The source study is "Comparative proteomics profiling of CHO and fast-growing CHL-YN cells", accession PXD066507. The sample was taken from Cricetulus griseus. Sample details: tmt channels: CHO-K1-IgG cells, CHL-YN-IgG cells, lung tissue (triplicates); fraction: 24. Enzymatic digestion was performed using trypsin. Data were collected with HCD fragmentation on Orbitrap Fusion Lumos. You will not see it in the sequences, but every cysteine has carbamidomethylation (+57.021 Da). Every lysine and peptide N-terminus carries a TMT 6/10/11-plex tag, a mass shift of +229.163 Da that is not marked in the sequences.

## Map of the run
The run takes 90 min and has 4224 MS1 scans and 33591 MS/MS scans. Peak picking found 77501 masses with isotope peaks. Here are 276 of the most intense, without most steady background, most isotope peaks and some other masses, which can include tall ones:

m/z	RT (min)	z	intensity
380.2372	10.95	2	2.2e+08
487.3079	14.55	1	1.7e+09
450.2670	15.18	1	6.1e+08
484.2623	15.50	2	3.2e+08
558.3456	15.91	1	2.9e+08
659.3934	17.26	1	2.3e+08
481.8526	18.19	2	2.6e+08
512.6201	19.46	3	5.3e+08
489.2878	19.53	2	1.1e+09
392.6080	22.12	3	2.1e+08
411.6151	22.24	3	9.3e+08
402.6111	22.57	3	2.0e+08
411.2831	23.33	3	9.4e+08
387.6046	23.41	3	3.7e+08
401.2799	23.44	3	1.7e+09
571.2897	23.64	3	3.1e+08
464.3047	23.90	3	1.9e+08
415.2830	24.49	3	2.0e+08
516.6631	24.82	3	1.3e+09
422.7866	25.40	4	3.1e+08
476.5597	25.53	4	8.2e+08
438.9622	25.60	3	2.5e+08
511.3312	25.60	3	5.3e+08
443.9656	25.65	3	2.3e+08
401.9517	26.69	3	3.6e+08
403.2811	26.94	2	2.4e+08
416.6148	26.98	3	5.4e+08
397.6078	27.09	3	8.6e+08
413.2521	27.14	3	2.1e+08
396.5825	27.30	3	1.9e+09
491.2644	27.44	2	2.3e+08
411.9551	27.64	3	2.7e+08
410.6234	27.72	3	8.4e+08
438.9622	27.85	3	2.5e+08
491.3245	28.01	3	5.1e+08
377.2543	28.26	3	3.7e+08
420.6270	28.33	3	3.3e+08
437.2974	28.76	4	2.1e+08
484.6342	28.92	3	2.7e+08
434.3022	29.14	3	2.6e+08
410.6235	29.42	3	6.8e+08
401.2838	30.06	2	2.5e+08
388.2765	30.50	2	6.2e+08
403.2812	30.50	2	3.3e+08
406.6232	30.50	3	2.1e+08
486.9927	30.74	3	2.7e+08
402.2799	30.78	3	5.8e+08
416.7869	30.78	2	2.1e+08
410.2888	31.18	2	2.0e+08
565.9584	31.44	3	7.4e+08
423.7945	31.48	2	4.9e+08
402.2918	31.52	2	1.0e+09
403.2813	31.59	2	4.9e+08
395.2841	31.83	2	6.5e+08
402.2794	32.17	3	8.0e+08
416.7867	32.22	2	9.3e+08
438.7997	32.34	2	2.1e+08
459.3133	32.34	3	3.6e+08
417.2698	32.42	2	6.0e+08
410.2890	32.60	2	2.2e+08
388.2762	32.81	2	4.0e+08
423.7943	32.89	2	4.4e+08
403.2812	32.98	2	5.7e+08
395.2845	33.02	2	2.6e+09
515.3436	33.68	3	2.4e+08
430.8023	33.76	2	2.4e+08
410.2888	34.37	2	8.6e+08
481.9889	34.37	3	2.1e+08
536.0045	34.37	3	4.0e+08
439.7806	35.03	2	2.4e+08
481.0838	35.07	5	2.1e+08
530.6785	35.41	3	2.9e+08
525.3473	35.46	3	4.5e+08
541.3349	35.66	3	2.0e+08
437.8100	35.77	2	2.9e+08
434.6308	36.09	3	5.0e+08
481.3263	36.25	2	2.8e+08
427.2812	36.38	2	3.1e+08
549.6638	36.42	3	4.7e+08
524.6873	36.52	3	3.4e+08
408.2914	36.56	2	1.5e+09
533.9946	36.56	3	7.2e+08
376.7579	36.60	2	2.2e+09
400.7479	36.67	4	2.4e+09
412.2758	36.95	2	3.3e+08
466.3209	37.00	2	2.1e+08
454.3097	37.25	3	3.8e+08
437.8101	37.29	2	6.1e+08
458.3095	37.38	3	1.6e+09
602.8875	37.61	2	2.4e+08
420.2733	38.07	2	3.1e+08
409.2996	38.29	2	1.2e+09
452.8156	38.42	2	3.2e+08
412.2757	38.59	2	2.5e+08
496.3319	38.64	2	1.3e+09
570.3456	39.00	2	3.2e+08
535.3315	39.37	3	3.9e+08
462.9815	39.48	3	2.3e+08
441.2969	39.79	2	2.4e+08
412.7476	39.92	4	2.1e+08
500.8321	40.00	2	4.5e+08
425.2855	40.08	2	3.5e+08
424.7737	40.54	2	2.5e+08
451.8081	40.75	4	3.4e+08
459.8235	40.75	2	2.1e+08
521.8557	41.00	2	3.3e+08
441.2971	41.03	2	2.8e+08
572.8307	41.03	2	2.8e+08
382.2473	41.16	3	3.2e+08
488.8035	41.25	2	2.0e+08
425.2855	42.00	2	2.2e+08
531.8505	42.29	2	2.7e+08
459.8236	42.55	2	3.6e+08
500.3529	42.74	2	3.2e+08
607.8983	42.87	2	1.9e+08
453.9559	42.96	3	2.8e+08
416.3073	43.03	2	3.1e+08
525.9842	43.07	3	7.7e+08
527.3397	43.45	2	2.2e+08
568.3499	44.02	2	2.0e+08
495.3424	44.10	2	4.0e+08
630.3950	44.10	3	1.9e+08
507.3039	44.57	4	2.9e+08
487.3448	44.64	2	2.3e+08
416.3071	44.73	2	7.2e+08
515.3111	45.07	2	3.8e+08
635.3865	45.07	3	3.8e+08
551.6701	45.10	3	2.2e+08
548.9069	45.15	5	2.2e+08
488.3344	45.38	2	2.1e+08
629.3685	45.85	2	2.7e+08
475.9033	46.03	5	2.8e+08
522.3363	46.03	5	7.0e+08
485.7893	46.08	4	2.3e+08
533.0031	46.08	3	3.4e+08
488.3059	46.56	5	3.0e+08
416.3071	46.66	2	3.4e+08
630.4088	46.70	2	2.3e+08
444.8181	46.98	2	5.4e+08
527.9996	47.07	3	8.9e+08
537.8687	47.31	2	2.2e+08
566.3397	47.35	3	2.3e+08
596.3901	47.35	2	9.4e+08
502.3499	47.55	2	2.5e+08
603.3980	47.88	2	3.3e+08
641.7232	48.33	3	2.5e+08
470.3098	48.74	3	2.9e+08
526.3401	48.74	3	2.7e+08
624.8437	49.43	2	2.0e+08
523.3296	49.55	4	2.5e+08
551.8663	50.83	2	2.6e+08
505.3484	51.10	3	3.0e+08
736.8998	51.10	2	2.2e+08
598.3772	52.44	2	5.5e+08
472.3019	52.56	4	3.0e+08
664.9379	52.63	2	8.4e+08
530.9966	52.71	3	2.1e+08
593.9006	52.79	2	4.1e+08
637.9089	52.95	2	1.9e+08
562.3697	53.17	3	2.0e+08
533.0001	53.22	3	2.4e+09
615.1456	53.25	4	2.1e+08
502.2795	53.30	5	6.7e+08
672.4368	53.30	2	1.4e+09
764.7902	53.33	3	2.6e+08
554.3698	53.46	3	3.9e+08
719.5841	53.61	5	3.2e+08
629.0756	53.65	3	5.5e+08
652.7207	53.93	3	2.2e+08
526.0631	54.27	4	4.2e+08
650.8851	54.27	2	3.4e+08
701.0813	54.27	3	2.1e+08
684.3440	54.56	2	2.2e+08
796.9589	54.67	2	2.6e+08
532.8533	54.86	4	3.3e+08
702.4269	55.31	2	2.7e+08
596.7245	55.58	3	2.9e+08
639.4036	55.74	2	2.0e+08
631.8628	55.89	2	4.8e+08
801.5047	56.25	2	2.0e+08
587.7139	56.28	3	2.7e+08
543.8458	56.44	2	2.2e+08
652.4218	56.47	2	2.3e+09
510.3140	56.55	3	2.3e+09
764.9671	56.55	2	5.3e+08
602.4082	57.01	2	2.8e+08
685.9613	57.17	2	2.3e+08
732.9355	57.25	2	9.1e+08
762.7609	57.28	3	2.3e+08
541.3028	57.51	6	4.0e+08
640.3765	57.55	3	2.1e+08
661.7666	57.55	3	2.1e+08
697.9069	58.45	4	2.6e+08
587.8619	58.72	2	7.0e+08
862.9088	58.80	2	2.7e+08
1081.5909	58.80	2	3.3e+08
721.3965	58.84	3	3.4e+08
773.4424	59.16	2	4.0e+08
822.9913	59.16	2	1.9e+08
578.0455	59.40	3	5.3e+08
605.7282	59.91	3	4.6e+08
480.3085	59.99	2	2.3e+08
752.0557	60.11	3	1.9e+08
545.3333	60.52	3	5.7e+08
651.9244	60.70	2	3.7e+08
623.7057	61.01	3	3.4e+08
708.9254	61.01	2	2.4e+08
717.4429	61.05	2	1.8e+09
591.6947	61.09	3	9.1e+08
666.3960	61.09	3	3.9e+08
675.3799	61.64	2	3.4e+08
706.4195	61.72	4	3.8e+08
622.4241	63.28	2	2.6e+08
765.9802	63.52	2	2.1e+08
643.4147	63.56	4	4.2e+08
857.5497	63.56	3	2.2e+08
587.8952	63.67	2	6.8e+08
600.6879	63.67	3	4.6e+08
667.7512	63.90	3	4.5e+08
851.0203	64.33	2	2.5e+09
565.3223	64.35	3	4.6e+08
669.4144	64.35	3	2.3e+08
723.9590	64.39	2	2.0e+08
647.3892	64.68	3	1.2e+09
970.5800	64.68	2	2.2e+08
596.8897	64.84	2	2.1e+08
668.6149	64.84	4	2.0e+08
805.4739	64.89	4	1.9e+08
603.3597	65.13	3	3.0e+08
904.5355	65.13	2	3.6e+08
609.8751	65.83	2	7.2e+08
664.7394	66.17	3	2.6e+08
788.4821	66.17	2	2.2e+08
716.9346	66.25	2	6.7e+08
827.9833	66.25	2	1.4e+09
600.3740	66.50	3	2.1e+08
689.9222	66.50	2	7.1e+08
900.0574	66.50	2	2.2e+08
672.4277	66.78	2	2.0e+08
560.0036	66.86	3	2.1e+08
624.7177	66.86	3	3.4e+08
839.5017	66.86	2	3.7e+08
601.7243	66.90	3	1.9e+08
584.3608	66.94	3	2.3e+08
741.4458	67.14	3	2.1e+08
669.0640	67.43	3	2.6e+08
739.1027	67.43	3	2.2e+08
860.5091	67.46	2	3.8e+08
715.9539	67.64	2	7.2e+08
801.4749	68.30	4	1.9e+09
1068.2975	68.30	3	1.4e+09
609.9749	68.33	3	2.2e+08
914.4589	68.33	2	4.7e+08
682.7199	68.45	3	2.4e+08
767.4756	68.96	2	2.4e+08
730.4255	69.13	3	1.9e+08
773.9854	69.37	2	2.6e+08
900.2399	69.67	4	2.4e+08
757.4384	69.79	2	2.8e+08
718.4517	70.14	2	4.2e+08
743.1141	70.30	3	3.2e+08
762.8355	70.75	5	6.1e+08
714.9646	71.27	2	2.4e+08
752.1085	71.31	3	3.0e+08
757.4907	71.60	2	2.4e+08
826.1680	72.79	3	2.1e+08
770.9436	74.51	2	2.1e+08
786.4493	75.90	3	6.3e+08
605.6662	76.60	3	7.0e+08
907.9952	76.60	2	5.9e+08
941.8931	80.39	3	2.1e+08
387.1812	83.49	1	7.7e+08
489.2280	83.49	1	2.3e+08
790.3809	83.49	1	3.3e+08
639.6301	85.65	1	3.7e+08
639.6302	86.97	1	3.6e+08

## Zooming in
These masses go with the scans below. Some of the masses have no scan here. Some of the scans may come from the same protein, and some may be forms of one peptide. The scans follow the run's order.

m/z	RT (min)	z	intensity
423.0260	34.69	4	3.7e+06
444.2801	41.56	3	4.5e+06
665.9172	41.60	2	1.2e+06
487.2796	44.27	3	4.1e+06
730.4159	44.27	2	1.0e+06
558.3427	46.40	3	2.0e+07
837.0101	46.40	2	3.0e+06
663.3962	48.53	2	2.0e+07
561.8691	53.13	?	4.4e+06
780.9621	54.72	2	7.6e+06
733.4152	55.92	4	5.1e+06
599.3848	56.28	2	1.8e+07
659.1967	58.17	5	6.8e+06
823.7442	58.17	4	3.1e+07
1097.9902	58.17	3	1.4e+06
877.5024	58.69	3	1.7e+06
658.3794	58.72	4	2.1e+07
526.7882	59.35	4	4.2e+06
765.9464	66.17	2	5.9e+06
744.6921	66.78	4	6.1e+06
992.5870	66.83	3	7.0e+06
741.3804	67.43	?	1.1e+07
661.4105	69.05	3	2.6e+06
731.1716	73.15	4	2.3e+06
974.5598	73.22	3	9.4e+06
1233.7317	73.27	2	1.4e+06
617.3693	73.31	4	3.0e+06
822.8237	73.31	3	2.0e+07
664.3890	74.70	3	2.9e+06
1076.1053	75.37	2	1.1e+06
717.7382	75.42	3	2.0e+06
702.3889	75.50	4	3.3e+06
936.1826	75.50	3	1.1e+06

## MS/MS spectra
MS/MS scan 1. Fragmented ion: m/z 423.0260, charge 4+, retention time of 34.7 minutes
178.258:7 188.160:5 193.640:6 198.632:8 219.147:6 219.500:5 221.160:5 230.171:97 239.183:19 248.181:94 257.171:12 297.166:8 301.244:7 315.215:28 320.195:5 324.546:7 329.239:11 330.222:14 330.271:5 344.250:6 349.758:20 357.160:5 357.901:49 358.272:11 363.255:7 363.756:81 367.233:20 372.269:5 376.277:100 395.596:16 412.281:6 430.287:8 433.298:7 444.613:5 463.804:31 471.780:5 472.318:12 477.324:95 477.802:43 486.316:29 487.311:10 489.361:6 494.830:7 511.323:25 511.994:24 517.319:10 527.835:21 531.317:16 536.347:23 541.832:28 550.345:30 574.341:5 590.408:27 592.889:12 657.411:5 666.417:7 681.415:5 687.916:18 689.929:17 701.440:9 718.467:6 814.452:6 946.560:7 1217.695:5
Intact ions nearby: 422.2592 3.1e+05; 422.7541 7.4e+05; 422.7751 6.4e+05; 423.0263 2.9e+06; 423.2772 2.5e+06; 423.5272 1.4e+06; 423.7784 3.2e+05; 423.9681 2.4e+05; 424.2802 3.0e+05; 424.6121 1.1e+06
Ranking:
1. RKPMQITK	0.99
Fragment annotation: 376.28 y1; 230.17 whole tag; 477.32 y2; 363.76 b2-NH3²⁺; 477.80 b4-NH3²⁺; 550.35 b5²⁺; 486.32 b4²⁺; 541.83 b5-NH3²⁺; 590.41 y3; 367.23 b5³⁺; 701.44 y4-NH3; 324.55 b4³⁺; 946.56 y6; 718.47 y4; 193.64 b1²⁺; 412.28 b3-NH3²⁺; 657.41 b7²⁺; 357.16 internal-PMQ; 372.27 b2²⁺

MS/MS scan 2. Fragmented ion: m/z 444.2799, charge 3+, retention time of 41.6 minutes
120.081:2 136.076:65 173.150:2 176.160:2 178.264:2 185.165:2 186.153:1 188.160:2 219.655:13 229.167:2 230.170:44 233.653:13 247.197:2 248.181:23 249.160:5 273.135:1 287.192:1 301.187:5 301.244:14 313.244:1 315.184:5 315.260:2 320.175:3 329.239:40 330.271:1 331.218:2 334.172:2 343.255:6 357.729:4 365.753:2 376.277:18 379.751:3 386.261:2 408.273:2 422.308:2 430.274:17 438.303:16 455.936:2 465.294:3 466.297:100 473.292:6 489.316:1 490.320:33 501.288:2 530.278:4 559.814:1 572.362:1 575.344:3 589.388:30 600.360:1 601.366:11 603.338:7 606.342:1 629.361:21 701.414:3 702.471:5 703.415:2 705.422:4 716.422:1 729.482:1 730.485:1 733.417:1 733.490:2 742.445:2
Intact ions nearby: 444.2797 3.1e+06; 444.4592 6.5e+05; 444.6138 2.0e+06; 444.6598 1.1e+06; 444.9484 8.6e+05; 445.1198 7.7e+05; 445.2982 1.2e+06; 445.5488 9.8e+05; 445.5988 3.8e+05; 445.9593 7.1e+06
Ranking:
1. VHYIVNK	0.99
Fragment annotation: 466.30 b2; 136.08 imm Y; 230.17 whole tag; 329.24 b1; 490.32 y2; 589.39 y3; 629.36 b3; 376.28 y1; 438.30 a2; 301.24 a1; 233.65 b2²⁺; 601.37 a3; 473.29 y2-NH3; 702.47 y4; 315.18 b3²⁺; 742.45 b4; 572.36 y3-NH3

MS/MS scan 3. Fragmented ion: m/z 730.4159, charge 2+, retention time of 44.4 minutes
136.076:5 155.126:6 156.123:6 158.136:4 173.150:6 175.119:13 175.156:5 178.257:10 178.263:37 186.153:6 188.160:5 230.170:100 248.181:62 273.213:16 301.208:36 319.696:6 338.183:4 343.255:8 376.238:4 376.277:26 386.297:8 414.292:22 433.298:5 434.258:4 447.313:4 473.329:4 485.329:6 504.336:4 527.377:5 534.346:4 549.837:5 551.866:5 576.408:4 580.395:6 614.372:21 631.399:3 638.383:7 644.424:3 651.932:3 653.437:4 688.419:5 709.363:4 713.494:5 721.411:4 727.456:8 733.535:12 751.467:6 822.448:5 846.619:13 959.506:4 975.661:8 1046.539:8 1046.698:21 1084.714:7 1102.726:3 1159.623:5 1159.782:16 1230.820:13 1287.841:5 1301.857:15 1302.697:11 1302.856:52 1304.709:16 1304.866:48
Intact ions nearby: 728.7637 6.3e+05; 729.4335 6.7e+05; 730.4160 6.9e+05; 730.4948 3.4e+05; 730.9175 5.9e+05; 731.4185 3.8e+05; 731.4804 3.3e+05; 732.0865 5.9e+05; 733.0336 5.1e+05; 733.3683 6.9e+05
Ranking:
1. AISHLVSGYQR	0.98
Fragment annotation: 230.17 whole tag; 301.21 b1; 414.29 b2; 273.21 a1; 175.12 y1; 1046.54 y9; 386.30 a2; 638.38 b4; 751.47 b5; 136.08 imm Y; 822.45 y7; 1159.62 y10; 709.36 y6; 376.24 b5²⁺; 473.33 a3; 721.41 p-H2O²⁺; 959.51 y8

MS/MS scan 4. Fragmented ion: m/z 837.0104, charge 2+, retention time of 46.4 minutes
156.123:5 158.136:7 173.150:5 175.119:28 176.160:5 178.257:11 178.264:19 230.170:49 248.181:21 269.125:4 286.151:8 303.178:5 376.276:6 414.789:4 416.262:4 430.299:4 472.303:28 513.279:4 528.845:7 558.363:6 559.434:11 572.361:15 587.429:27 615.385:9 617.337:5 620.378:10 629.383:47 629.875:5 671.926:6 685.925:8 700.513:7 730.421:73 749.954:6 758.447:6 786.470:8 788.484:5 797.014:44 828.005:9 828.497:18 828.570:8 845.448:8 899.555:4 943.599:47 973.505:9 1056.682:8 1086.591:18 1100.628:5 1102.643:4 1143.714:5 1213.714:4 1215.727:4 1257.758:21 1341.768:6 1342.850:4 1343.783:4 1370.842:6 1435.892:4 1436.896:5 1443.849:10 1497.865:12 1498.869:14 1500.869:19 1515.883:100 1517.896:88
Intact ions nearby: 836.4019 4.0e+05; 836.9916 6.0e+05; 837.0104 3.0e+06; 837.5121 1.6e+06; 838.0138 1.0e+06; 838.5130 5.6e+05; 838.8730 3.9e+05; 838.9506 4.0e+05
Ranking:
1. KLQDLSNIQR	0.99
Fragment annotation: 730.42 y6; 230.17 whole tag; 629.38 b7²⁺; 943.60 b4; 175.12 y1; 587.43 b1; 1257.76 b7; 1086.59 y9; 828.50 p-NH3²⁺; 572.36 b6²⁺; 559.43 a1; 620.38 b7-H2O²⁺; 828.01 p-H2O²⁺; 973.51 y8; 685.93 b8²⁺; 845.45 y7; 828.57 b3; 286.15 y2-NH3; 1056.68 b5; 528.85 b5²⁺; 700.51 b2; 749.95 b9²⁺; 1370.84 b8; 617.34 y5; 1143.71 b6; 303.18 y2; 513.28 y4-NH3; 1342.85 a8; 416.26 y3

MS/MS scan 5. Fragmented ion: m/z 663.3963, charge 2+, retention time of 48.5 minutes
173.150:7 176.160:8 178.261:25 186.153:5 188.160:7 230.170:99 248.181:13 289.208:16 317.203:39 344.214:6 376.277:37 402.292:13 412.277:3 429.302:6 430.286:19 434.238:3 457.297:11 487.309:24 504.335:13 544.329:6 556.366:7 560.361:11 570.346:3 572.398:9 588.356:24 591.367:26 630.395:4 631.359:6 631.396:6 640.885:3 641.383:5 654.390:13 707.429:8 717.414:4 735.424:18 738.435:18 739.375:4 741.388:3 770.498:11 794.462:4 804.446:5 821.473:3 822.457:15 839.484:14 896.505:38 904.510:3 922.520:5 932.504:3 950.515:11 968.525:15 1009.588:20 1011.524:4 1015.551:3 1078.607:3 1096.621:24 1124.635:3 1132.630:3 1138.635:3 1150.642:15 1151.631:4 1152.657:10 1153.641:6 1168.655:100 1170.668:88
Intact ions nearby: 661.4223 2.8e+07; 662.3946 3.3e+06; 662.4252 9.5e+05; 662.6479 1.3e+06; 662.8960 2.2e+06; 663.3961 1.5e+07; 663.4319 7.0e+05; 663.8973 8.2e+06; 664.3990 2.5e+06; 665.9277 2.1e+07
Ranking:
1. SLGTFSQK	0.99
Fragment annotation: 230.17 whole tag; 317.20 b1; 896.51 y6; 376.28 y1; 591.37 y3; 588.36 b4; 487.31 b3; 1009.59 y7; 430.29 b2; 735.42 b5; 738.44 y4; 289.21 a1; 822.46 b6; 839.48 y5; 654.39 p-H2O²⁺; 402.29 a2; 504.34 y2; 560.36 a4; 950.52 b7; 707.43 a5; 922.52 a7; 804.45 b6-H2O; 794.46 a6; 717.41 b5-H2O; 821.47 y5-H2O; 932.50 b7-H2O; 570.35 b4-H2O; 412.28 b2-H2O

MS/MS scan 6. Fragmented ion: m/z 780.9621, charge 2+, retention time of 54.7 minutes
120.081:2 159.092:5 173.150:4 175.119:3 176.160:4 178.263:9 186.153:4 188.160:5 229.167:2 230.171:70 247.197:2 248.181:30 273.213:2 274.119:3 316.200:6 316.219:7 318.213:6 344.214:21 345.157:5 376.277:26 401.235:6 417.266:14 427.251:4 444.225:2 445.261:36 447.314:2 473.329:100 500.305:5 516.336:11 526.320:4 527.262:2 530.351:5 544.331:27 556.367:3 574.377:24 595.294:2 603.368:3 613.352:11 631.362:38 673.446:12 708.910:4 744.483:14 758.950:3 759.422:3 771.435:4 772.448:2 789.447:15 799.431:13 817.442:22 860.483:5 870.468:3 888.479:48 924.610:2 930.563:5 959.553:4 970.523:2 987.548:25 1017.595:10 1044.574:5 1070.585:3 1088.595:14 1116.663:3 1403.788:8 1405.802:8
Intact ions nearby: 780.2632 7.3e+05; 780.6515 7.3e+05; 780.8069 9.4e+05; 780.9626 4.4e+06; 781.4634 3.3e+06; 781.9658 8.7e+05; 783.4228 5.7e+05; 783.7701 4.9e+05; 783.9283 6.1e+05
Ranking:
1. NTVSWAVTPK	0.99
Fragment annotation: 473.33 y2; 230.17 whole tag; 888.48 b6; 631.36 b4; 445.26 b2; 544.33 b3; 376.28 y1; 987.55 b7; 574.38 y3; 817.44 b5; 344.21 b1; 789.45 a5; 744.48 y5; 1088.60 b8; 417.27 a2; 799.43 b5-H2O; 673.45 y4; 516.34 a3; 613.35 b4-H2O; 1017.60 y7; 316.22 a1; 930.56 y6; 159.09 imm W; 345.16 internal-SWA; 860.48 a6; 959.55 a7; 526.32 b3-H2O; 427.25 b2-H2O; 556.37 y3-H2O; 603.37 a4; 1070.59 b8-H2O; 870.47 b6-H2O; 274.12 internal-SW; 1116.66 y8; 772.45 p-NH3²⁺; 444.23 internal-VSWA; 970.52 b7-NH3

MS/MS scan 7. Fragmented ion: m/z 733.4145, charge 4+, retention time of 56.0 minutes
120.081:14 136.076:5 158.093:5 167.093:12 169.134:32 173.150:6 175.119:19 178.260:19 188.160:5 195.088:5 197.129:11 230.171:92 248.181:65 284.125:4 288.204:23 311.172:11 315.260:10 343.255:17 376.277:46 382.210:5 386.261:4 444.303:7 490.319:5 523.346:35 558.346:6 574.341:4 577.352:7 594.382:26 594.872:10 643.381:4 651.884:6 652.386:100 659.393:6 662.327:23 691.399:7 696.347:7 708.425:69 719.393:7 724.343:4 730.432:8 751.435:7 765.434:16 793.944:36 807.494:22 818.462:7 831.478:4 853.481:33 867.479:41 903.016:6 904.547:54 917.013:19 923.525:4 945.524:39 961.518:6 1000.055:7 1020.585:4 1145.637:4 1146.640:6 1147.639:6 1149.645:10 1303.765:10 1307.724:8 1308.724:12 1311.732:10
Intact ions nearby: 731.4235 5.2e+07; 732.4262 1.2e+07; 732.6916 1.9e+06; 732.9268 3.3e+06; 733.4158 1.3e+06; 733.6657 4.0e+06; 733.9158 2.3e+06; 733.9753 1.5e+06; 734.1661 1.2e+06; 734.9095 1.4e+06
Ranking:
1. LTNTATKDPEGFVGHPVNAFK	0.99
Fragment annotation: 652.39 b8²⁺; 230.17 whole tag; 708.43 y4; 904.55 y6; 376.28 y1; 867.48 b12²⁺; 945.52 b14²⁺; 793.94 b11²⁺; 523.35 y2; 169.13 internal-PV-CO; 594.38 y3; 807.49 y5; 917.01 b13²⁺; 343.26 b1; 765.43 b10²⁺; 120.08 imm F; 167.09 internal-GH-CO; 311.17 internal-PVN; 197.13 internal-PV; 315.26 a1; 594.87 b7²⁺; 1303.77 b8; 730.43 b5; 691.40 y4-NH3; 444.30 b2; 577.35 y3-NH3; 558.35 b3; 659.39 b4; 382.21 internal-PVNA; 195.09 internal-GH; 831.48 b6; 284.13 internal-PEG; 574.34 internal-TKD; 643.38 b8-H2O²⁺

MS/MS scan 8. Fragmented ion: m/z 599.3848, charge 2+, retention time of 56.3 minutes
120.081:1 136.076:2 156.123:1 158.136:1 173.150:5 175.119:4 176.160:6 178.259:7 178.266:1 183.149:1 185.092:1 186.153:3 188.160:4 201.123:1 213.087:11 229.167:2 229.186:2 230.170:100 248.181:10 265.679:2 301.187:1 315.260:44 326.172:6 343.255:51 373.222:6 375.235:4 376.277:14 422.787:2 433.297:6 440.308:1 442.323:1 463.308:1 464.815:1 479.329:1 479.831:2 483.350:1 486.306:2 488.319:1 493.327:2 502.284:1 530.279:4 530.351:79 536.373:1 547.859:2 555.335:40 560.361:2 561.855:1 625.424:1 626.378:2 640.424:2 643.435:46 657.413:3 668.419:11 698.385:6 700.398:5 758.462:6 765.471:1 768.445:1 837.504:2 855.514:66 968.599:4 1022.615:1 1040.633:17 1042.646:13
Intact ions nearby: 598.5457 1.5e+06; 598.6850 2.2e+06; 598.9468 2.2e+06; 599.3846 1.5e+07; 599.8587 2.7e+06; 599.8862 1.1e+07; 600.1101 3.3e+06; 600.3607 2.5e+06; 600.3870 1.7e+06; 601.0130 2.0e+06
Ranking:
1. LPDLPGK	0.99
Fragment annotation: 230.17 whole tag; 530.35 y3; 855.51 y6; 343.26 b1; 643.44 y4; 315.26 a1; 555.34 b3; 376.28 y1; 668.42 b4; 213.09 internal-PD; 433.30 y2; 326.17 internal-PDL; 758.46 y5; 640.42 a4; 837.50 y6-H2O; 185.09 internal-PD-CO; 625.42 y4-H2O; 440.31 b2; 765.47 b5

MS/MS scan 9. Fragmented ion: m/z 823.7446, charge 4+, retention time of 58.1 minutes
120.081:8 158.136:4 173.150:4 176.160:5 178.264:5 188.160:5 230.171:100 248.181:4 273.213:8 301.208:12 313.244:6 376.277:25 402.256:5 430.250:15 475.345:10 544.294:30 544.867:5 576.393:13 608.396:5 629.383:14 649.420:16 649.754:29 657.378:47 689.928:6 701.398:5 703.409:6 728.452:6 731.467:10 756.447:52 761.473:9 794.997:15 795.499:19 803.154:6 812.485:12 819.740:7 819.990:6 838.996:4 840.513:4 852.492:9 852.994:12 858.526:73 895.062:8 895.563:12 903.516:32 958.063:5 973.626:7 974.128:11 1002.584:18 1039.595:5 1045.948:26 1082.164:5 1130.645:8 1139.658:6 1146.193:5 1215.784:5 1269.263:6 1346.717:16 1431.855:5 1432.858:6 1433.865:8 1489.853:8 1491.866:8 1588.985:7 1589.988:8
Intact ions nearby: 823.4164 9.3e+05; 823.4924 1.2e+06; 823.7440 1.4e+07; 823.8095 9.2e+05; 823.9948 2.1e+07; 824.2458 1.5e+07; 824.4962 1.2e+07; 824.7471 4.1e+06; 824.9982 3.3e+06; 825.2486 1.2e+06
Ranking:
1. AENLVFVQTDKPIYKPGQTVK	0.99
Fragment annotation: 230.17 whole tag; 858.53 y6; 756.45 b5; 657.38 b4; 903.52 b6; 544.29 b3; 649.75 y11³⁺ 13C; 376.28 y1; 795.50 y10²⁺ 13C; 1002.58 b7; 1346.72 b10; 649.42 y11³⁺; 795.00 y10²⁺; 430.25 b2; 629.38 a4; 576.39 y3; 301.21 b1; 852.99 b11²⁺ 13C; 974.13 y11²⁺ 13C; 475.35 y2; 731.47 internal-KPIY; 852.49 b11²⁺; 761.47 y5; 120.08 imm F; 273.21 a1; 1130.65 b8; 1589.99 y10 13C; 973.63 y11²⁺; 1588.99 y10; 728.45 a5; 689.93 y8²⁺; 1431.86 y19²⁺; 608.40 y7²⁺; 402.26 a2; 1215.78 y7; 840.51 y6-H2O

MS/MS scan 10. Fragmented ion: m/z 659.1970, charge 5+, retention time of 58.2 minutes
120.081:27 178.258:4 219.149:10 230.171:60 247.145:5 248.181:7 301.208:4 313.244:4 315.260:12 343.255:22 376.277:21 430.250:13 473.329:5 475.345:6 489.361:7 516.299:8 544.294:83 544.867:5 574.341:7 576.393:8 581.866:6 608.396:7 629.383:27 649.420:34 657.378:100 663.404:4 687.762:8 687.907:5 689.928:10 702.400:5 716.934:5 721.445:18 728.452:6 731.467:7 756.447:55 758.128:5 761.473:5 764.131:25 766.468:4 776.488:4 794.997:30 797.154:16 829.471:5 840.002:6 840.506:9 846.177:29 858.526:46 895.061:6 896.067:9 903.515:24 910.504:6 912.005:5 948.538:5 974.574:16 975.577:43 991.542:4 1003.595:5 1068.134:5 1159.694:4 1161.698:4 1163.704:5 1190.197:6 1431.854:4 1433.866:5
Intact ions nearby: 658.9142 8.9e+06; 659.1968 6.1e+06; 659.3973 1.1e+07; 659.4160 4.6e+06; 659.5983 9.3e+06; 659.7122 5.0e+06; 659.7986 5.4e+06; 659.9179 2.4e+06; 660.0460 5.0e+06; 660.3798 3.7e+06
Same neutral mass as scan 9, at another charge and at about the same time. Recurring here: scan 9's y3, y5, y6, y7²⁺, y8²⁺, y10²⁺, y11³⁺ and y19²⁺.
Ranking:
1. AENLVFVQTDKPIYKPGQTVK	0.99
Fragment annotation: 657.38 b4; 544.29 b3; 230.17 whole tag; 756.45 b5; 858.53 y6; 649.42 y11³⁺; 795.00 y10²⁺; 846.18 y16³⁺; 629.38 a4; 120.08 imm F; 764.13 y14³⁺; 903.52 b6; 376.28 y1; 721.45 y13³⁺; 797.15 y15³⁺; 430.25 b2; 219.15 internal-VF-CO; 689.93 y8²⁺; 687.76 y12³⁺; 576.39 y3; 516.30 a3; 608.40 y7²⁺; 731.47 internal-KPIY; 574.34 internal-TDK; 475.35 y2; 728.45 a5; 702.40 internal-QTDK; 761.47 y5; 247.15 internal-VF; 301.21 b1; 1431.85 y19²⁺

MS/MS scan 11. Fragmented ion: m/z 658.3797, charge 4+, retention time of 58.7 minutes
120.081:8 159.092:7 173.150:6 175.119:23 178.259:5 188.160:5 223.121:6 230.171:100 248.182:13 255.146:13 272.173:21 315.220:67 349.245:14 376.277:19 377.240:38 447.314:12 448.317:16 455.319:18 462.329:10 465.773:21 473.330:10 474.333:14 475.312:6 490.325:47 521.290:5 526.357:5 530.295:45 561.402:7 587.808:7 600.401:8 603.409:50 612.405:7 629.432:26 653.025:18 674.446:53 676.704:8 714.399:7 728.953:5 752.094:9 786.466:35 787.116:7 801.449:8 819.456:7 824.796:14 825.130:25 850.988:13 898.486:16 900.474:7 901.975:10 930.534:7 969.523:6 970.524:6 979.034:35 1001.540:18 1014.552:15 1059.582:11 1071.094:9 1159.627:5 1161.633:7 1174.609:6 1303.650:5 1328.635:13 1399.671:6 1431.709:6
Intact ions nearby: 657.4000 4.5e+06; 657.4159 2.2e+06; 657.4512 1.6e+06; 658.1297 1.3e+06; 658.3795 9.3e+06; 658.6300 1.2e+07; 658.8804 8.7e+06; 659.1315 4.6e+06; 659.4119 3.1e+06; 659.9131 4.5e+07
Ranking:
1. FILAPAKQEDEWDKPR	0.99
Fragment annotation: 230.17 whole tag; 315.22 y3²⁺; 674.45 b4; 603.41 b3; 490.33 b2; 530.30 y6²⁺; 377.24 b1; 786.47 b10²⁺; 979.03 y12²⁺; 629.43 y3; 175.12 y1; 465.77 y5²⁺; 272.17 y2; 455.32 internal-KP; 1001.54 b13²⁺; 653.03 y12³⁺; 898.49 internal-PAKQED; 1014.55 y13²⁺; 349.25 a1; 255.15 y2-NH3; 850.99 b11²⁺; 1059.58 y6; 462.33 a2; 1071.09 y14²⁺; 752.09 y15³⁺; 600.40 b7²⁺; 120.08 imm F; 676.70 y13³⁺; 787.12 b14³⁺; 587.81 y7²⁺; 930.53 y5; 159.09 imm W; 714.40 y14³⁺; 612.41 y3-NH3; 970.52 y12-NH3²⁺; 1174.61 y7; 1431.71 y9; 526.36 internal-PAK; 1303.65 y8; 728.95 b9²⁺; 521.29 y6-H2O²⁺

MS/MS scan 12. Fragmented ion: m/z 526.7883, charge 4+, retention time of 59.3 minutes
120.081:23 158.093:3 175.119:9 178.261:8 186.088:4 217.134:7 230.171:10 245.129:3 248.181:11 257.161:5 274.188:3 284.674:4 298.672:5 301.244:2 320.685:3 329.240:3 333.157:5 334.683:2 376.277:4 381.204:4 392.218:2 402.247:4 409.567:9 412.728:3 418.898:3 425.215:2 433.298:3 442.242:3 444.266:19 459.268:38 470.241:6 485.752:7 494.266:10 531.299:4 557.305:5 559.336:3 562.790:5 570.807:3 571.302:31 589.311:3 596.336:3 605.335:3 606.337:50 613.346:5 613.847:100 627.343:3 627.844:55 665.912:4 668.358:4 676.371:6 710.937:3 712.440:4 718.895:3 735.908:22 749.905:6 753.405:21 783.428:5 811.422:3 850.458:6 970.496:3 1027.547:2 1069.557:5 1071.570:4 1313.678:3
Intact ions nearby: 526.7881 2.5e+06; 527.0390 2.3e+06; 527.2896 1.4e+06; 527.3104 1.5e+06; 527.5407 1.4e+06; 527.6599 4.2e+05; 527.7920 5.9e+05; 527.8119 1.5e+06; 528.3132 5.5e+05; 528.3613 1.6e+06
Ranking:
1. VDSHYRPGLPFFGQVR	0.99
Fragment annotation: 627.84 b9²⁺; 606.34 y5; 459.27 y4; 571.30 b8²⁺; 120.08 imm F; 753.41 y6; 444.27 b2; 230.17 whole tag; 494.27 b6²⁺; 175.12 y1; 217.13 internal-PF-CO; 485.75 b6-NH3²⁺; 749.91 b11²⁺; 850.46 y7; 676.37 b10²⁺; 333.16 internal-FGQ; 562.79 b8-NH3²⁺; 257.16 y2-NH3; 531.30 b3; 381.20 b8³⁺; 186.09 internal-GQ; 668.36 b4; 402.25 y3; 442.24 y4-NH3; 589.31 y5-NH3; 718.90 y12²⁺; 329.24 b1; 274.19 y2; 418.90 b9³⁺; 158.09 y1-NH3; 245.13 internal-PF; 970.50 b6-NH3; 301.24 a1; 334.68 b4²⁺

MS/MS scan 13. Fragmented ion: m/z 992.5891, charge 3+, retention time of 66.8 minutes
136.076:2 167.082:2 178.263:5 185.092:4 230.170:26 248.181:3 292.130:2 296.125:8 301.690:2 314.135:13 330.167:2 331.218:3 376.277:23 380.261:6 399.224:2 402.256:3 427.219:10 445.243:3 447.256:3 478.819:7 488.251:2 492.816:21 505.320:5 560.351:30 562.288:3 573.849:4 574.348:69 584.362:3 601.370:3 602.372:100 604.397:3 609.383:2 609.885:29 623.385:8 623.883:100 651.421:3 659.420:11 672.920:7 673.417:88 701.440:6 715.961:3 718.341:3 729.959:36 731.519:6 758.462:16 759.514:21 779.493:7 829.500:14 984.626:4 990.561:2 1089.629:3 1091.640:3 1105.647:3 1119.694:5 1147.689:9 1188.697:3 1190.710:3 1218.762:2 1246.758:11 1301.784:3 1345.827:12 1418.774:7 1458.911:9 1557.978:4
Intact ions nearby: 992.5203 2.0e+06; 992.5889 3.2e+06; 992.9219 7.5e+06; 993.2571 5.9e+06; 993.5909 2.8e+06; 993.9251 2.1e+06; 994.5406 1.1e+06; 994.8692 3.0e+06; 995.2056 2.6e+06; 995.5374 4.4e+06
Ranking:
1. TAKPQYVVLVPSELYAGVPEK	0.99
Fragment annotation: 602.37 y3; 623.88 b7²⁺; 673.42 b8²⁺; 574.35 b6²⁺; 729.96 b9²⁺; 230.17 whole tag; 376.28 y1; 759.51 b3; 492.82 b5²⁺; 758.46 y5; 829.50 y6; 314.14 internal-PSE; 1345.83 b8; 1246.76 b7; 427.22 internal-PSEL; 1458.91 b9; 1147.69 b6; 296.13 internal-PSE-H2O; 779.49 b10²⁺; 1418.77 y11; 380.26 b3²⁺; 731.52 a3; 701.44 y4; 1119.69 a6; 505.32 y2; 984.63 b5; 1557.98 b10; 185.09 internal-PS; 402.26 b2; 331.22 b1; 1105.65 y8; 584.36 y3-H2O; 292.13 internal-QY; 136.08 imm Y; 488.25 internal-PQYV; 167.08 internal-PS-H2O; 1218.76 a7; 330.17 internal-SEL; 301.69 y3²⁺

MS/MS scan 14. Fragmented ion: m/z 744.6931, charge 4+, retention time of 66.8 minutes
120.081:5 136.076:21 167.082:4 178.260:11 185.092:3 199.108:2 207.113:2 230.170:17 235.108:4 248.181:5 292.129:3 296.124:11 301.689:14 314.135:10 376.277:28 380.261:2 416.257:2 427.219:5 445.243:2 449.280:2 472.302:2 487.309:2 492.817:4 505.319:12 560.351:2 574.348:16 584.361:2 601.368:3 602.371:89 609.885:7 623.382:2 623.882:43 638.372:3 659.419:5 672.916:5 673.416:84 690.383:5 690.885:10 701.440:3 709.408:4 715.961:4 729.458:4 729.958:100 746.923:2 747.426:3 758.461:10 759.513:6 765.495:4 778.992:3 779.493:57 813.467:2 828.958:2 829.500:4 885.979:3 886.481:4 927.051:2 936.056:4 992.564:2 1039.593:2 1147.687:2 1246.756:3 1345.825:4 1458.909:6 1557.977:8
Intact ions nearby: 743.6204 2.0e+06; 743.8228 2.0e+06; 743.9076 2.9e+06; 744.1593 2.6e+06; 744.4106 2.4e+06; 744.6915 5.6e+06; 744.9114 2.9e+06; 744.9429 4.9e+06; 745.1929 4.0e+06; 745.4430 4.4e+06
The same neutral mass as scan 13, in a different charge state and at about the same time. The peaks in common include scan 13's b10²⁺, y1, y2, y3, y3²⁺, y4, y5 and y6.
Ranking:
1. TAKPQYVVLVPSELYAGVPEK	0.99
Fragment annotation: 729.96 b9²⁺; 602.37 y3; 673.42 b8²⁺; 779.49 b10²⁺; 623.88 b7²⁺; 376.28 y1; 136.08 imm Y; 230.17 whole tag; 574.35 b6²⁺; 301.69 y3²⁺; 505.32 y2; 296.12 internal-PSE-H2O; 758.46 y5; 314.14 internal-PSE; 1557.98 b10; 1458.91 b9; 759.51 b3; 427.22 internal-PSEL; 492.82 b5²⁺; 829.50 y6; 1345.83 b8; 167.08 internal-PS-H2O; 936.06 b13²⁺; 235.11 internal-YA; 1246.76 b7; 185.09 internal-PS; 292.13 internal-QY; 701.44 y4; 487.31 y2-H2O; 207.11 internal-YA-CO; 584.36 y3-H2O; 927.05 b13-H2O²⁺; 1147.69 b6; 380.26 b3²⁺; 992.56 y7

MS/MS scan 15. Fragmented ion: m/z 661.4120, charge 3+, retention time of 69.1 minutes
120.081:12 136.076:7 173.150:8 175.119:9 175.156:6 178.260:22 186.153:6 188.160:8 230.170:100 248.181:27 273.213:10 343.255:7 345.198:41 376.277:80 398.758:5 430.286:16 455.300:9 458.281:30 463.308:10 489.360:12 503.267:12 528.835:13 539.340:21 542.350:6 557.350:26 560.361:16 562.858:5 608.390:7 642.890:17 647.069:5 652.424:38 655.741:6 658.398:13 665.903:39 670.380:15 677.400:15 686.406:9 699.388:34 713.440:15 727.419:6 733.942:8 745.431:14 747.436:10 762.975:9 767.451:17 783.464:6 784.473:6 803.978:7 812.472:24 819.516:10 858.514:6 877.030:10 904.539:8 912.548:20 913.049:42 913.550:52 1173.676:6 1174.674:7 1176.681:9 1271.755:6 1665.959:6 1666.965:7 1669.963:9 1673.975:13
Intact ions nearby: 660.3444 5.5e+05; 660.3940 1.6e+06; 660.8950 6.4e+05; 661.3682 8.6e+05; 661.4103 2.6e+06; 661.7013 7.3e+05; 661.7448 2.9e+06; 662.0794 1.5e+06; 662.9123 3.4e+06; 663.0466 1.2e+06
Ranking:
1. DLVTSLKDYIK	0.99
Fragment annotation: 230.17 whole tag; 376.28 y1; 345.20 b1; 665.90 b8²⁺; 652.42 y3; 458.28 b2; 557.35 b3; 539.34 b3-H2O; 767.45 y4; 430.29 a2; 713.44 y8²⁺; 745.43 b5; 658.40 b4; 489.36 y2; 819.52 y10²⁺; 747.44 b9²⁺; 762.98 y9²⁺; 136.08 imm Y; 608.39 b7²⁺; 803.98 b10²⁺; 858.51 b6; 727.42 b5-H2O; 655.74 p-NH3³⁺; 562.86 y5²⁺

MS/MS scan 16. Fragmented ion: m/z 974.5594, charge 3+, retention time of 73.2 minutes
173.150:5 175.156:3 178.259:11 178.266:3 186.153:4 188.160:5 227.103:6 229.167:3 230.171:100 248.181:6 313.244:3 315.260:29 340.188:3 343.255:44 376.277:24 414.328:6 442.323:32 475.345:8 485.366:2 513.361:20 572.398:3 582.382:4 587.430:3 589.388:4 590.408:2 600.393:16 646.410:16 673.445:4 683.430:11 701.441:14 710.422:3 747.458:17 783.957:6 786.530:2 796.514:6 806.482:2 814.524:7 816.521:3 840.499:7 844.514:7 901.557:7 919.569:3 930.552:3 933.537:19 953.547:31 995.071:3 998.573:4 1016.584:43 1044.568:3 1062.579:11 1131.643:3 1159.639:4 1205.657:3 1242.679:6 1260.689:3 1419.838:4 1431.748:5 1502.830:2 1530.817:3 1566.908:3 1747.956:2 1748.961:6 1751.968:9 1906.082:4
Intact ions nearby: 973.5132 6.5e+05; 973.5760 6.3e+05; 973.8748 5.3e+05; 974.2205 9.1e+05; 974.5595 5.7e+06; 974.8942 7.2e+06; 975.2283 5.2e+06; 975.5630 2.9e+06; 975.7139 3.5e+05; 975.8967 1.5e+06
Ranking:
1. IVASTLSDPELFKEWTGNVK	0.99
Fragment annotation: 230.17 whole tag; 343.26 b1; 1016.58 b8; 442.32 b2; 953.55 y12²⁺; 315.26 a1; 376.28 y1; 513.36 b3; 933.54 y6; 747.46 y5; 646.41 y4; 600.39 b4; 701.44 b5; 1062.58 y7; 683.43 b5-H2O; 475.35 y2; 814.52 b6; 844.51 internal-PELFK; 840.50 y10²⁺; 901.56 b7; 1242.68 b10; 414.33 a2; 227.10 internal-PE; 796.51 b6-H2O; 783.96 y9²⁺; 589.39 y3; 998.57 b8-H2O; 1419.84 y8; 673.45 a5; 1906.08 y12; 582.38 b4-H2O; 340.19 internal-PEL; 1044.57 y7-H2O; 572.40 a4; 1566.91 y9; 710.42 y8²⁺; 930.55 b13²⁺; 995.07 b14²⁺; 786.53 a6; 1502.83 b12; 485.37 a3

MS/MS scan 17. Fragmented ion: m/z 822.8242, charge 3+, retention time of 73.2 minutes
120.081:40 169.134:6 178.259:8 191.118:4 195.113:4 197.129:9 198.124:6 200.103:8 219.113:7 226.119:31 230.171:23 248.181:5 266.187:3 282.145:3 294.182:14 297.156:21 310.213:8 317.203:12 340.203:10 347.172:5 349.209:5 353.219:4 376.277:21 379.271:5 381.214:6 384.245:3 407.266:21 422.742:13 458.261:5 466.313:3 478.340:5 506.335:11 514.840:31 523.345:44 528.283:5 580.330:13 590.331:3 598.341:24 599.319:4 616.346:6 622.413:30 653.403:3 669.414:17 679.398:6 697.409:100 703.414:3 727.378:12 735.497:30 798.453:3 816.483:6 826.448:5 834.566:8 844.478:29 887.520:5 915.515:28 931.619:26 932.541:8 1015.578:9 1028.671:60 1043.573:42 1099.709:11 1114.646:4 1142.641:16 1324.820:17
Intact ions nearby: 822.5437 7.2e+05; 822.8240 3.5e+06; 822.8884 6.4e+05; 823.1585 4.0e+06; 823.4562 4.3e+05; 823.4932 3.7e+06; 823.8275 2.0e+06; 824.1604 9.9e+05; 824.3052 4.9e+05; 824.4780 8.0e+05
Ranking:
1. SPPSVFAQVPQAPPVLVFK	0.99
Fragment annotation: 697.41 b5; 1028.67 y7; 523.35 y2; 1043.57 b8; 120.08 imm F; 514.84 y7²⁺; 226.12 internal-PQ; 622.41 y3; 735.50 y4; 844.48 b6; 915.52 b7; 931.62 y6; 598.34 b4; 230.17 whole tag; 376.28 y1; 297.16 internal-PQA; 407.27 internal-PPVL; 669.41 a5; 1324.82 y10; 1142.64 b9; 294.18 internal-PPV; 580.33 b4-H2O; 317.20 b1; 506.34 internal-PPVLV; 1099.71 y8; 1015.58 a8; 197.13 internal-VP; 834.57 y5; 310.21 internal-PVL; 200.10 internal-AQ; 219.11 internal-FA; 169.13 internal-VP-CO; 381.21 internal-PPSV; 679.40 b5-H2O; 198.12 internal-PQ-CO; 816.48 a6; 887.52 a7; 528.28 internal-PPSVF; 347.17 internal-FAQ; 599.32 internal-PPSVFA; 1114.65 a9; 191.12 internal-FA-CO; 195.11 internal-PP; 282.15 internal-PPS; 466.31 y6²⁺; 653.40 internal-PPVLVF; 590.33 internal-PQAPPV

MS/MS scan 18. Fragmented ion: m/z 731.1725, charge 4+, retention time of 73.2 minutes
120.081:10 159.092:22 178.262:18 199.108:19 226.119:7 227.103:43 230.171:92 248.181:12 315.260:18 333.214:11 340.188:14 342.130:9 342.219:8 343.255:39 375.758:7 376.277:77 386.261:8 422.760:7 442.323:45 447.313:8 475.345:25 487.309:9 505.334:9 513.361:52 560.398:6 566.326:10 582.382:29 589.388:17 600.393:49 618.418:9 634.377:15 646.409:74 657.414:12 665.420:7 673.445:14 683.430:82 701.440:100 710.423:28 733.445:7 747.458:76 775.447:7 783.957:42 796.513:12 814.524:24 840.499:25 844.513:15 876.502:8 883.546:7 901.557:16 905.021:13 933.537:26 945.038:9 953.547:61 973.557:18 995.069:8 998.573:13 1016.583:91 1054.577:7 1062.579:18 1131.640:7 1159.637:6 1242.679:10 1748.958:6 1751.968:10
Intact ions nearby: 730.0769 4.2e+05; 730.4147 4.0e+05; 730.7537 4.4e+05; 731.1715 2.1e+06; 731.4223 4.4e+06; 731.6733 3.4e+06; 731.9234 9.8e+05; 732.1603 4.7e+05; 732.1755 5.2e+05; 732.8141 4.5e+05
The same neutral mass as scan 16, at another charge and at about the same time. Shared peaks include that scan's y4, y5, y6, y7, y8²⁺, y9²⁺, y10²⁺ and y12²⁺.
Ranking:
1. IVASTLSDPELFKEWTGNVK	0.99
Fragment annotation: 701.44 b5; 230.17 whole tag; 1016.58 b8; 683.43 b5-H2O; 376.28 y1; 747.46 y5; 646.41 y4; 953.55 y12²⁺; 513.36 b3; 600.39 b4; 442.32 b2; 227.10 internal-PE; 783.96 y9²⁺; 343.26 b1; 582.38 b4-H2O; 710.42 y8²⁺; 933.54 y6; 475.35 y2; 840.50 y10²⁺; 814.52 b6; 159.09 imm W; 199.11 internal-PE-CO; 1062.58 y7; 973.56 internal-PELFKE; 315.26 a1; 589.39 y3; 901.56 b7; 844.51 internal-PELFK; 634.38 internal-FKE; 340.19 internal-PEL; 673.45 a5; 998.57 b8-H2O; 905.02 y11²⁺; 796.51 b6-H2O; 120.08 imm F; 1242.68 b10; 618.42 internal-LFK; 505.33 internal-FK; 487.31 internal-KE; 945.04 y12-NH3²⁺; 342.13 internal-DPE; 995.07 b14²⁺; 883.55 b7-H2O; 1054.58 y14²⁺; 775.45 y9-NH3²⁺

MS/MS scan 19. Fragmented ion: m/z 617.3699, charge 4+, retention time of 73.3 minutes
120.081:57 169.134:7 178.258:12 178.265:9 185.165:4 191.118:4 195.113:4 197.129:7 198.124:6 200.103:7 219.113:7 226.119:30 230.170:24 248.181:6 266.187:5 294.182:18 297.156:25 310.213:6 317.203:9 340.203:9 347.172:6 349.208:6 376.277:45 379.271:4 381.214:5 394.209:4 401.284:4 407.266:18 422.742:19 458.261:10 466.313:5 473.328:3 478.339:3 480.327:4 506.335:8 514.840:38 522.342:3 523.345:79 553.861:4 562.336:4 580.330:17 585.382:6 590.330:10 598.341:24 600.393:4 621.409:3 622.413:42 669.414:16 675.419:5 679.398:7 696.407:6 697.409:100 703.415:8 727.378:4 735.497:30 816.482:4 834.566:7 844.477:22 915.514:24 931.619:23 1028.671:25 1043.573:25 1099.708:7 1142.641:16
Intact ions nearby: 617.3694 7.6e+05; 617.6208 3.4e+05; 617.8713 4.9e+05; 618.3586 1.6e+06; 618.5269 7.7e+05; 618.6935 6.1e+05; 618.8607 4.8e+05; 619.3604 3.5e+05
Same neutral mass as scan 17, at another charge and at about the same time. Recurring here: scan 17's y3, y4, y5, y6, y6²⁺, y7, y7²⁺ and y8.
Ranking:
1. SPPSVFAQVPQAPPVLVFK	0.99
Fragment annotation: 697.41 b5; 523.35 y2; 120.08 imm F; 376.28 y1; 622.41 y3; 514.84 y7²⁺; 226.12 internal-PQ; 735.50 y4; 1043.57 b8; 297.16 internal-PQA; 1028.67 y7; 598.34 b4; 915.51 b7; 230.17 whole tag; 931.62 y6; 844.48 b6; 407.27 internal-PPVL; 294.18 internal-PPV; 580.33 b4-H2O; 1142.64 b9; 669.41 a5; 590.33 internal-PQAPPV; 317.20 b1; 506.34 internal-PPVLV; 197.13 internal-VP; 200.10 internal-AQ; 834.57 y5; 679.40 b5-H2O; 169.13 internal-VP-CO; 219.11 internal-FA; 1099.71 y8; 310.21 internal-PVL; 347.17 internal-FAQ; 198.12 internal-PQ-CO; 381.21 internal-PPSV; 466.31 y6²⁺; 816.48 a6; 195.11 internal-PP; 394.21 internal-PQAP; 191.12 internal-FA-CO

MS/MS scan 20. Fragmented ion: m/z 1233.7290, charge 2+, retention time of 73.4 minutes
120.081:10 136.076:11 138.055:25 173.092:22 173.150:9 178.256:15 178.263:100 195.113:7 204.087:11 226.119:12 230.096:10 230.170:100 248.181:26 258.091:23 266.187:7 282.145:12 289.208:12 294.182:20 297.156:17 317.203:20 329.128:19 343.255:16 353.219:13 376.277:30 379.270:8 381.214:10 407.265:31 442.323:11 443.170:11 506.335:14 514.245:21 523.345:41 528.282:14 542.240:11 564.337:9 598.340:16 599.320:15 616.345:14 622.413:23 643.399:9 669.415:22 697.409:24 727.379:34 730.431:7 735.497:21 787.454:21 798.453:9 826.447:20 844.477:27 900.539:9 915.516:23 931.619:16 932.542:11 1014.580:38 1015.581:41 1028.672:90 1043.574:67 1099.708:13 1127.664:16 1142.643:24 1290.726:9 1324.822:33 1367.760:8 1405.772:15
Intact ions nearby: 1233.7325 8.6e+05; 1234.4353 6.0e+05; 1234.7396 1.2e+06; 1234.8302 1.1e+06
The same neutral mass as scan 19, at another charge and at about the same time. The peaks in common include that scan's b9, y1, y2, y3, y4, y6, y7 and y8.
Ranking:
1. SPPSVFAQVPQAPPVLVFK	0.99
Fragment annotation: 230.17 whole tag; 1028.67 y7; 1043.57 b8; 523.35 y2; 1015.58 a8; 1324.82 y10; 407.27 internal-PPVL; 376.28 y1; 844.48 b6; 697.41 b5; 1142.64 b9; 915.52 b7; 622.41 y3; 669.42 a5; 735.50 y4; 294.18 internal-PPV; 317.20 b1; 297.16 internal-PQA; 598.34 b4; 931.62 y6; 599.32 internal-PPSVFA; 506.34 internal-PPVLV; 528.28 internal-PPSVF; 1099.71 y8; 289.21 a1; 282.15 internal-PPS; 381.21 internal-PPSV; 120.08 imm F; 1367.76 b11

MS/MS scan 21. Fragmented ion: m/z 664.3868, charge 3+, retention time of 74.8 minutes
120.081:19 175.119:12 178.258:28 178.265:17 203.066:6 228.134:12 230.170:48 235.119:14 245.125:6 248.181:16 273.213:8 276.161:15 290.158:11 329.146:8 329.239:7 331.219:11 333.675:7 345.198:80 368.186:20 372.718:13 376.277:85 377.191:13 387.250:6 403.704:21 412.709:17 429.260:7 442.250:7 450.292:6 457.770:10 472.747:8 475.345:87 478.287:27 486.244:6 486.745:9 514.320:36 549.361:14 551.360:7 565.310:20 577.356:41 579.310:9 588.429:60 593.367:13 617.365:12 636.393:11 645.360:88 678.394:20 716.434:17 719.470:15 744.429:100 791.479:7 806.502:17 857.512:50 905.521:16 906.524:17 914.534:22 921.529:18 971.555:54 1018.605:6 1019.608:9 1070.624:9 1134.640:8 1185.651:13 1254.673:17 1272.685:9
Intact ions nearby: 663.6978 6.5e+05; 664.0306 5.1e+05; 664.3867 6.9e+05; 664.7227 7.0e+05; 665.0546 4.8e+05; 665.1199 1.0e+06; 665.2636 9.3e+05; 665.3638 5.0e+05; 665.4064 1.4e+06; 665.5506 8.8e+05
Ranking:
1. VGQMVIGGVDSMLVK	0.99
Fragment annotation: 744.43 b5; 645.36 b4; 475.35 y2; 376.28 y1; 588.43 y3; 971.56 b8; 857.51 b6; 230.17 whole tag; 514.32 b3; 914.53 b7; 921.53 y6; 1254.67 b11-H2O; 806.50 y5; 716.43 a5; 719.47 y4; 1185.65 b10; 228.13 internal-IGG; 617.37 a4; 1272.69 b11; 1070.62 b9; 1134.64 y9; 329.15 internal-GGVD; 329.24 b1; 203.07 internal-DS

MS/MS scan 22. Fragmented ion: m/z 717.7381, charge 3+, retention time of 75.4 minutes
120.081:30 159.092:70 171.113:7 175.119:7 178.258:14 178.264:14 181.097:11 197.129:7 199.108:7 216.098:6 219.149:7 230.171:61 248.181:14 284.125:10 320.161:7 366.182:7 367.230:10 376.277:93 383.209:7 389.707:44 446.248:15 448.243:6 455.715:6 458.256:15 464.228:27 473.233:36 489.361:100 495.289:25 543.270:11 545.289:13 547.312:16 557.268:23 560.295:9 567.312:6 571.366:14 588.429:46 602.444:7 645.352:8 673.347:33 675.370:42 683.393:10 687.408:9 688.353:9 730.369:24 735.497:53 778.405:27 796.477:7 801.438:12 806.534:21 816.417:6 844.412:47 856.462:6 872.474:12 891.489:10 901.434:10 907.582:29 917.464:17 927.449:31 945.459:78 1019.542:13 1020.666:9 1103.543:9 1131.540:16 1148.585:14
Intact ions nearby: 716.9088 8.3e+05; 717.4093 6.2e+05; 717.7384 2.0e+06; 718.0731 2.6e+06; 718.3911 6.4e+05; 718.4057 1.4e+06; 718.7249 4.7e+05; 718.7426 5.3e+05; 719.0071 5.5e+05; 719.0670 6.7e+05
Ranking:
1. GGNSQGNTWLTAFVLK	0.99
Fragment annotation: 489.36 y2; 376.28 y1; 945.46 b8; 159.09 imm W; 230.17 whole tag; 735.50 y4; 844.41 b7; 588.43 y3; 673.35 b5; 927.45 b8-H2O; 120.08 imm F; 907.58 y6; 730.37 b6; 806.53 y5; 917.46 a8; 1131.54 b9; 458.26 b3; 545.29 b4; 1020.67 y7; 1103.54 a9; 645.35 a5; 320.16 internal-TAF; 216.10 internal-SQ; 816.42 a7

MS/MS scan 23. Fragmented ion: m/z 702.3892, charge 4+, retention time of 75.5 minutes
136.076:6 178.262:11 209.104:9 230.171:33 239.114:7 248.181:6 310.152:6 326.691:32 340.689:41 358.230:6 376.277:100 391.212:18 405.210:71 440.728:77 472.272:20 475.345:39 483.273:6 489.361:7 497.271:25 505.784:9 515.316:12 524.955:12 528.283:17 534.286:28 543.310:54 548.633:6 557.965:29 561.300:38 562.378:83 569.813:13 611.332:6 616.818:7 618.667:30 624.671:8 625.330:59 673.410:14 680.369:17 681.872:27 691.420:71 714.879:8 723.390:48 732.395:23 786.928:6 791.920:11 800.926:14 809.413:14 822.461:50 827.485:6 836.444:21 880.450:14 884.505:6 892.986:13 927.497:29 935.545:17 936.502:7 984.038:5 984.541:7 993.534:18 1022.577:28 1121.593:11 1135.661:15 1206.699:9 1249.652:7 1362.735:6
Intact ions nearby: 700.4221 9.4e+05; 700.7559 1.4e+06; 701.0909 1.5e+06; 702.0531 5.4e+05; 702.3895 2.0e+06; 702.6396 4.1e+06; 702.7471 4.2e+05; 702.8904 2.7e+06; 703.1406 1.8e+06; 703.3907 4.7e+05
Ranking:
1. QNAHEALQQLTHALSLMESVK	0.99
Fragment annotation: 376.28 y1; 562.38 y3; 440.73 b6²⁺; 405.21 b5²⁺; 691.42 y4; 625.33 b9²⁺; 543.31 b3; 822.46 y5; 723.39 b11-H2O²⁺; 340.69 b4²⁺; 475.35 y2; 561.30 b8²⁺; 230.17 whole tag; 557.97 b13³⁺; 927.50 b15-H2O²⁺; 1022.58 y7; 534.29 b12³⁺; 681.87 b10²⁺; 497.27 b7²⁺; 732.40 b11²⁺; 836.44 b13²⁺; 472.27 b2; 993.53 b7; 935.55 y6; 680.37 b4; 1135.66 y8; 673.41 y4-H2O; 800.93 b12²⁺; 880.45 b6; 809.41 b5; 892.99 b14²⁺; 515.32 a3; 1121.59 b8; 791.92 b12-H2O²⁺; 209.10 internal-AH; 1206.70 y9; 624.67 b15³⁺; 984.54 b16-H2O²⁺ 13C; 936.50 b15²⁺; 239.11 internal-TH; 1249.65 b9; 616.82 b9-NH3²⁺; 1362.74 b10; 310.15 internal-THA; 358.23 b1; 984.04 b16-H2O²⁺

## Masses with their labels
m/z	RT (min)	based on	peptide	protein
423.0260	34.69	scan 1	RKPMQITK	PZP, alpha-2-macroglobulin like (A0A8C2MXY6)
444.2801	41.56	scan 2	VHYIVNK	PZP, alpha-2-macroglobulin like (A0A8C2MXY6)
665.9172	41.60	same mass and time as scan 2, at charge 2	VHYIVNK	PZP, alpha-2-macroglobulin like (A0A8C2MXY6)
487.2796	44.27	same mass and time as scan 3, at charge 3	AISHLVSGYQR	PZP, alpha-2-macroglobulin like (A0A8C2MXY6)
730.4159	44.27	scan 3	AISHLVSGYQR	PZP, alpha-2-macroglobulin like (A0A8C2MXY6)
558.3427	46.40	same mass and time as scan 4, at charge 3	KLQDLSNIQR	PZP, alpha-2-macroglobulin like (A0A8C2MXY6)
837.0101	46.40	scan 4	KLQDLSNIQR	PZP, alpha-2-macroglobulin like (A0A8C2MXY6)
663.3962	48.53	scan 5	SLGTFSQK	PZP, alpha-2-macroglobulin like (A0A8C2MXY6)
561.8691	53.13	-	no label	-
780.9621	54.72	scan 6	NTVSWAVTPK	PZP, alpha-2-macroglobulin like (A0A8C2MXY6)
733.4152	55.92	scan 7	LTNTATKDPEGFVGHPVNAFK	P4ha1
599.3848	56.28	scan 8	LPDLPGK	PZP, alpha-2-macroglobulin like (A0A8C2MXY6)
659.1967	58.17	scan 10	AENLVFVQTDKPIYKPGQTVK	PZP, alpha-2-macroglobulin like (A0A8C2MXY6)
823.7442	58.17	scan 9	AENLVFVQTDKPIYKPGQTVK	PZP, alpha-2-macroglobulin like (A0A8C2MXY6)
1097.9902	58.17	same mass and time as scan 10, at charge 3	AENLVFVQTDKPIYKPGQTVK	PZP, alpha-2-macroglobulin like (A0A8C2MXY6)
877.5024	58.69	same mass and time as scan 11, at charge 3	FILAPAKQEDEWDKPR	P4ha1
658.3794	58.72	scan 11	FILAPAKQEDEWDKPR	P4ha1
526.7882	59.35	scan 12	VDSHYRPGLPFFGQVR	PZP, alpha-2-macroglobulin like (A0A8C2MXY6)
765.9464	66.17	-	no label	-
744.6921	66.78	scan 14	TAKPQYVVLVPSELYAGVPEK	PZP, alpha-2-macroglobulin like (A0A8C2MXY6)
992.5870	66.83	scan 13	TAKPQYVVLVPSELYAGVPEK	PZP, alpha-2-macroglobulin like (A0A8C2MXY6)
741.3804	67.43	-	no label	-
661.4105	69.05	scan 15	DLVTSLKDYIK	P4ha1
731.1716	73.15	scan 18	IVASTLSDPELFKEWTGNVK	Got1
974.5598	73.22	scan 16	IVASTLSDPELFKEWTGNVK	Got1
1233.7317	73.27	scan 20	SPPSVFAQVPQAPPVLVFK	Got1
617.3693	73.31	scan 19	SPPSVFAQVPQAPPVLVFK	Got1
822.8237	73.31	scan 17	SPPSVFAQVPQAPPVLVFK	Got1
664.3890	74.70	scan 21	VGQMVIGGVDSMLVK	Perilipin (A0A061I1Y6)
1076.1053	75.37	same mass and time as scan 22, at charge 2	GGNSQGNTWLTAFVLK	PZP, alpha-2-macroglobulin like (A0A8C2MXY6)
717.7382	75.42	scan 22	GGNSQGNTWLTAFVLK	PZP, alpha-2-macroglobulin like (A0A8C2MXY6)
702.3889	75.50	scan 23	QNAHEALQQLTHALSLMESVK	Perilipin (A0A061I1Y6)
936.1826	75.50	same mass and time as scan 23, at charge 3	QNAHEALQQLTHALSLMESVK	Perilipin (A0A061I1Y6)

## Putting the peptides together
- Scans 1, 2, 3, 4, 5, 6, 8, 9, 10, 12, 13, 14 and 22: 11 peptides of PZP, alpha-2-macroglobulin like (LOC100761806, A0A8C2MXY6). These scans cover residues 25-45, 114-142, 351-366, 473-479, 851-860, 1001-1011, 1029-1044, 1283-1290, 1306-1312 and 1398-1407 of its 1476 residues.
- Scans 7, 11 and 15: 3 peptides of Prolyl 4-hydroxylase subunit alpha-1 (P4ha1, A0A8C2QE13). These scans cover residues 37-47, 66-86 and 321-336 of its 534 residues.
- Scans 16, 17, 18, 19 and 20: 2 peptides of Aspartate aminotransferase (Got1, G3GZZ0). These scans cover residues 2-20 and 306-325 of its 413 residues.
- Scans 21 and 23: 2 peptides of Perilipin (H671_5g15172, A0A061I1Y6). These scans cover residues 211-225 and 293-313 of its 466 residues.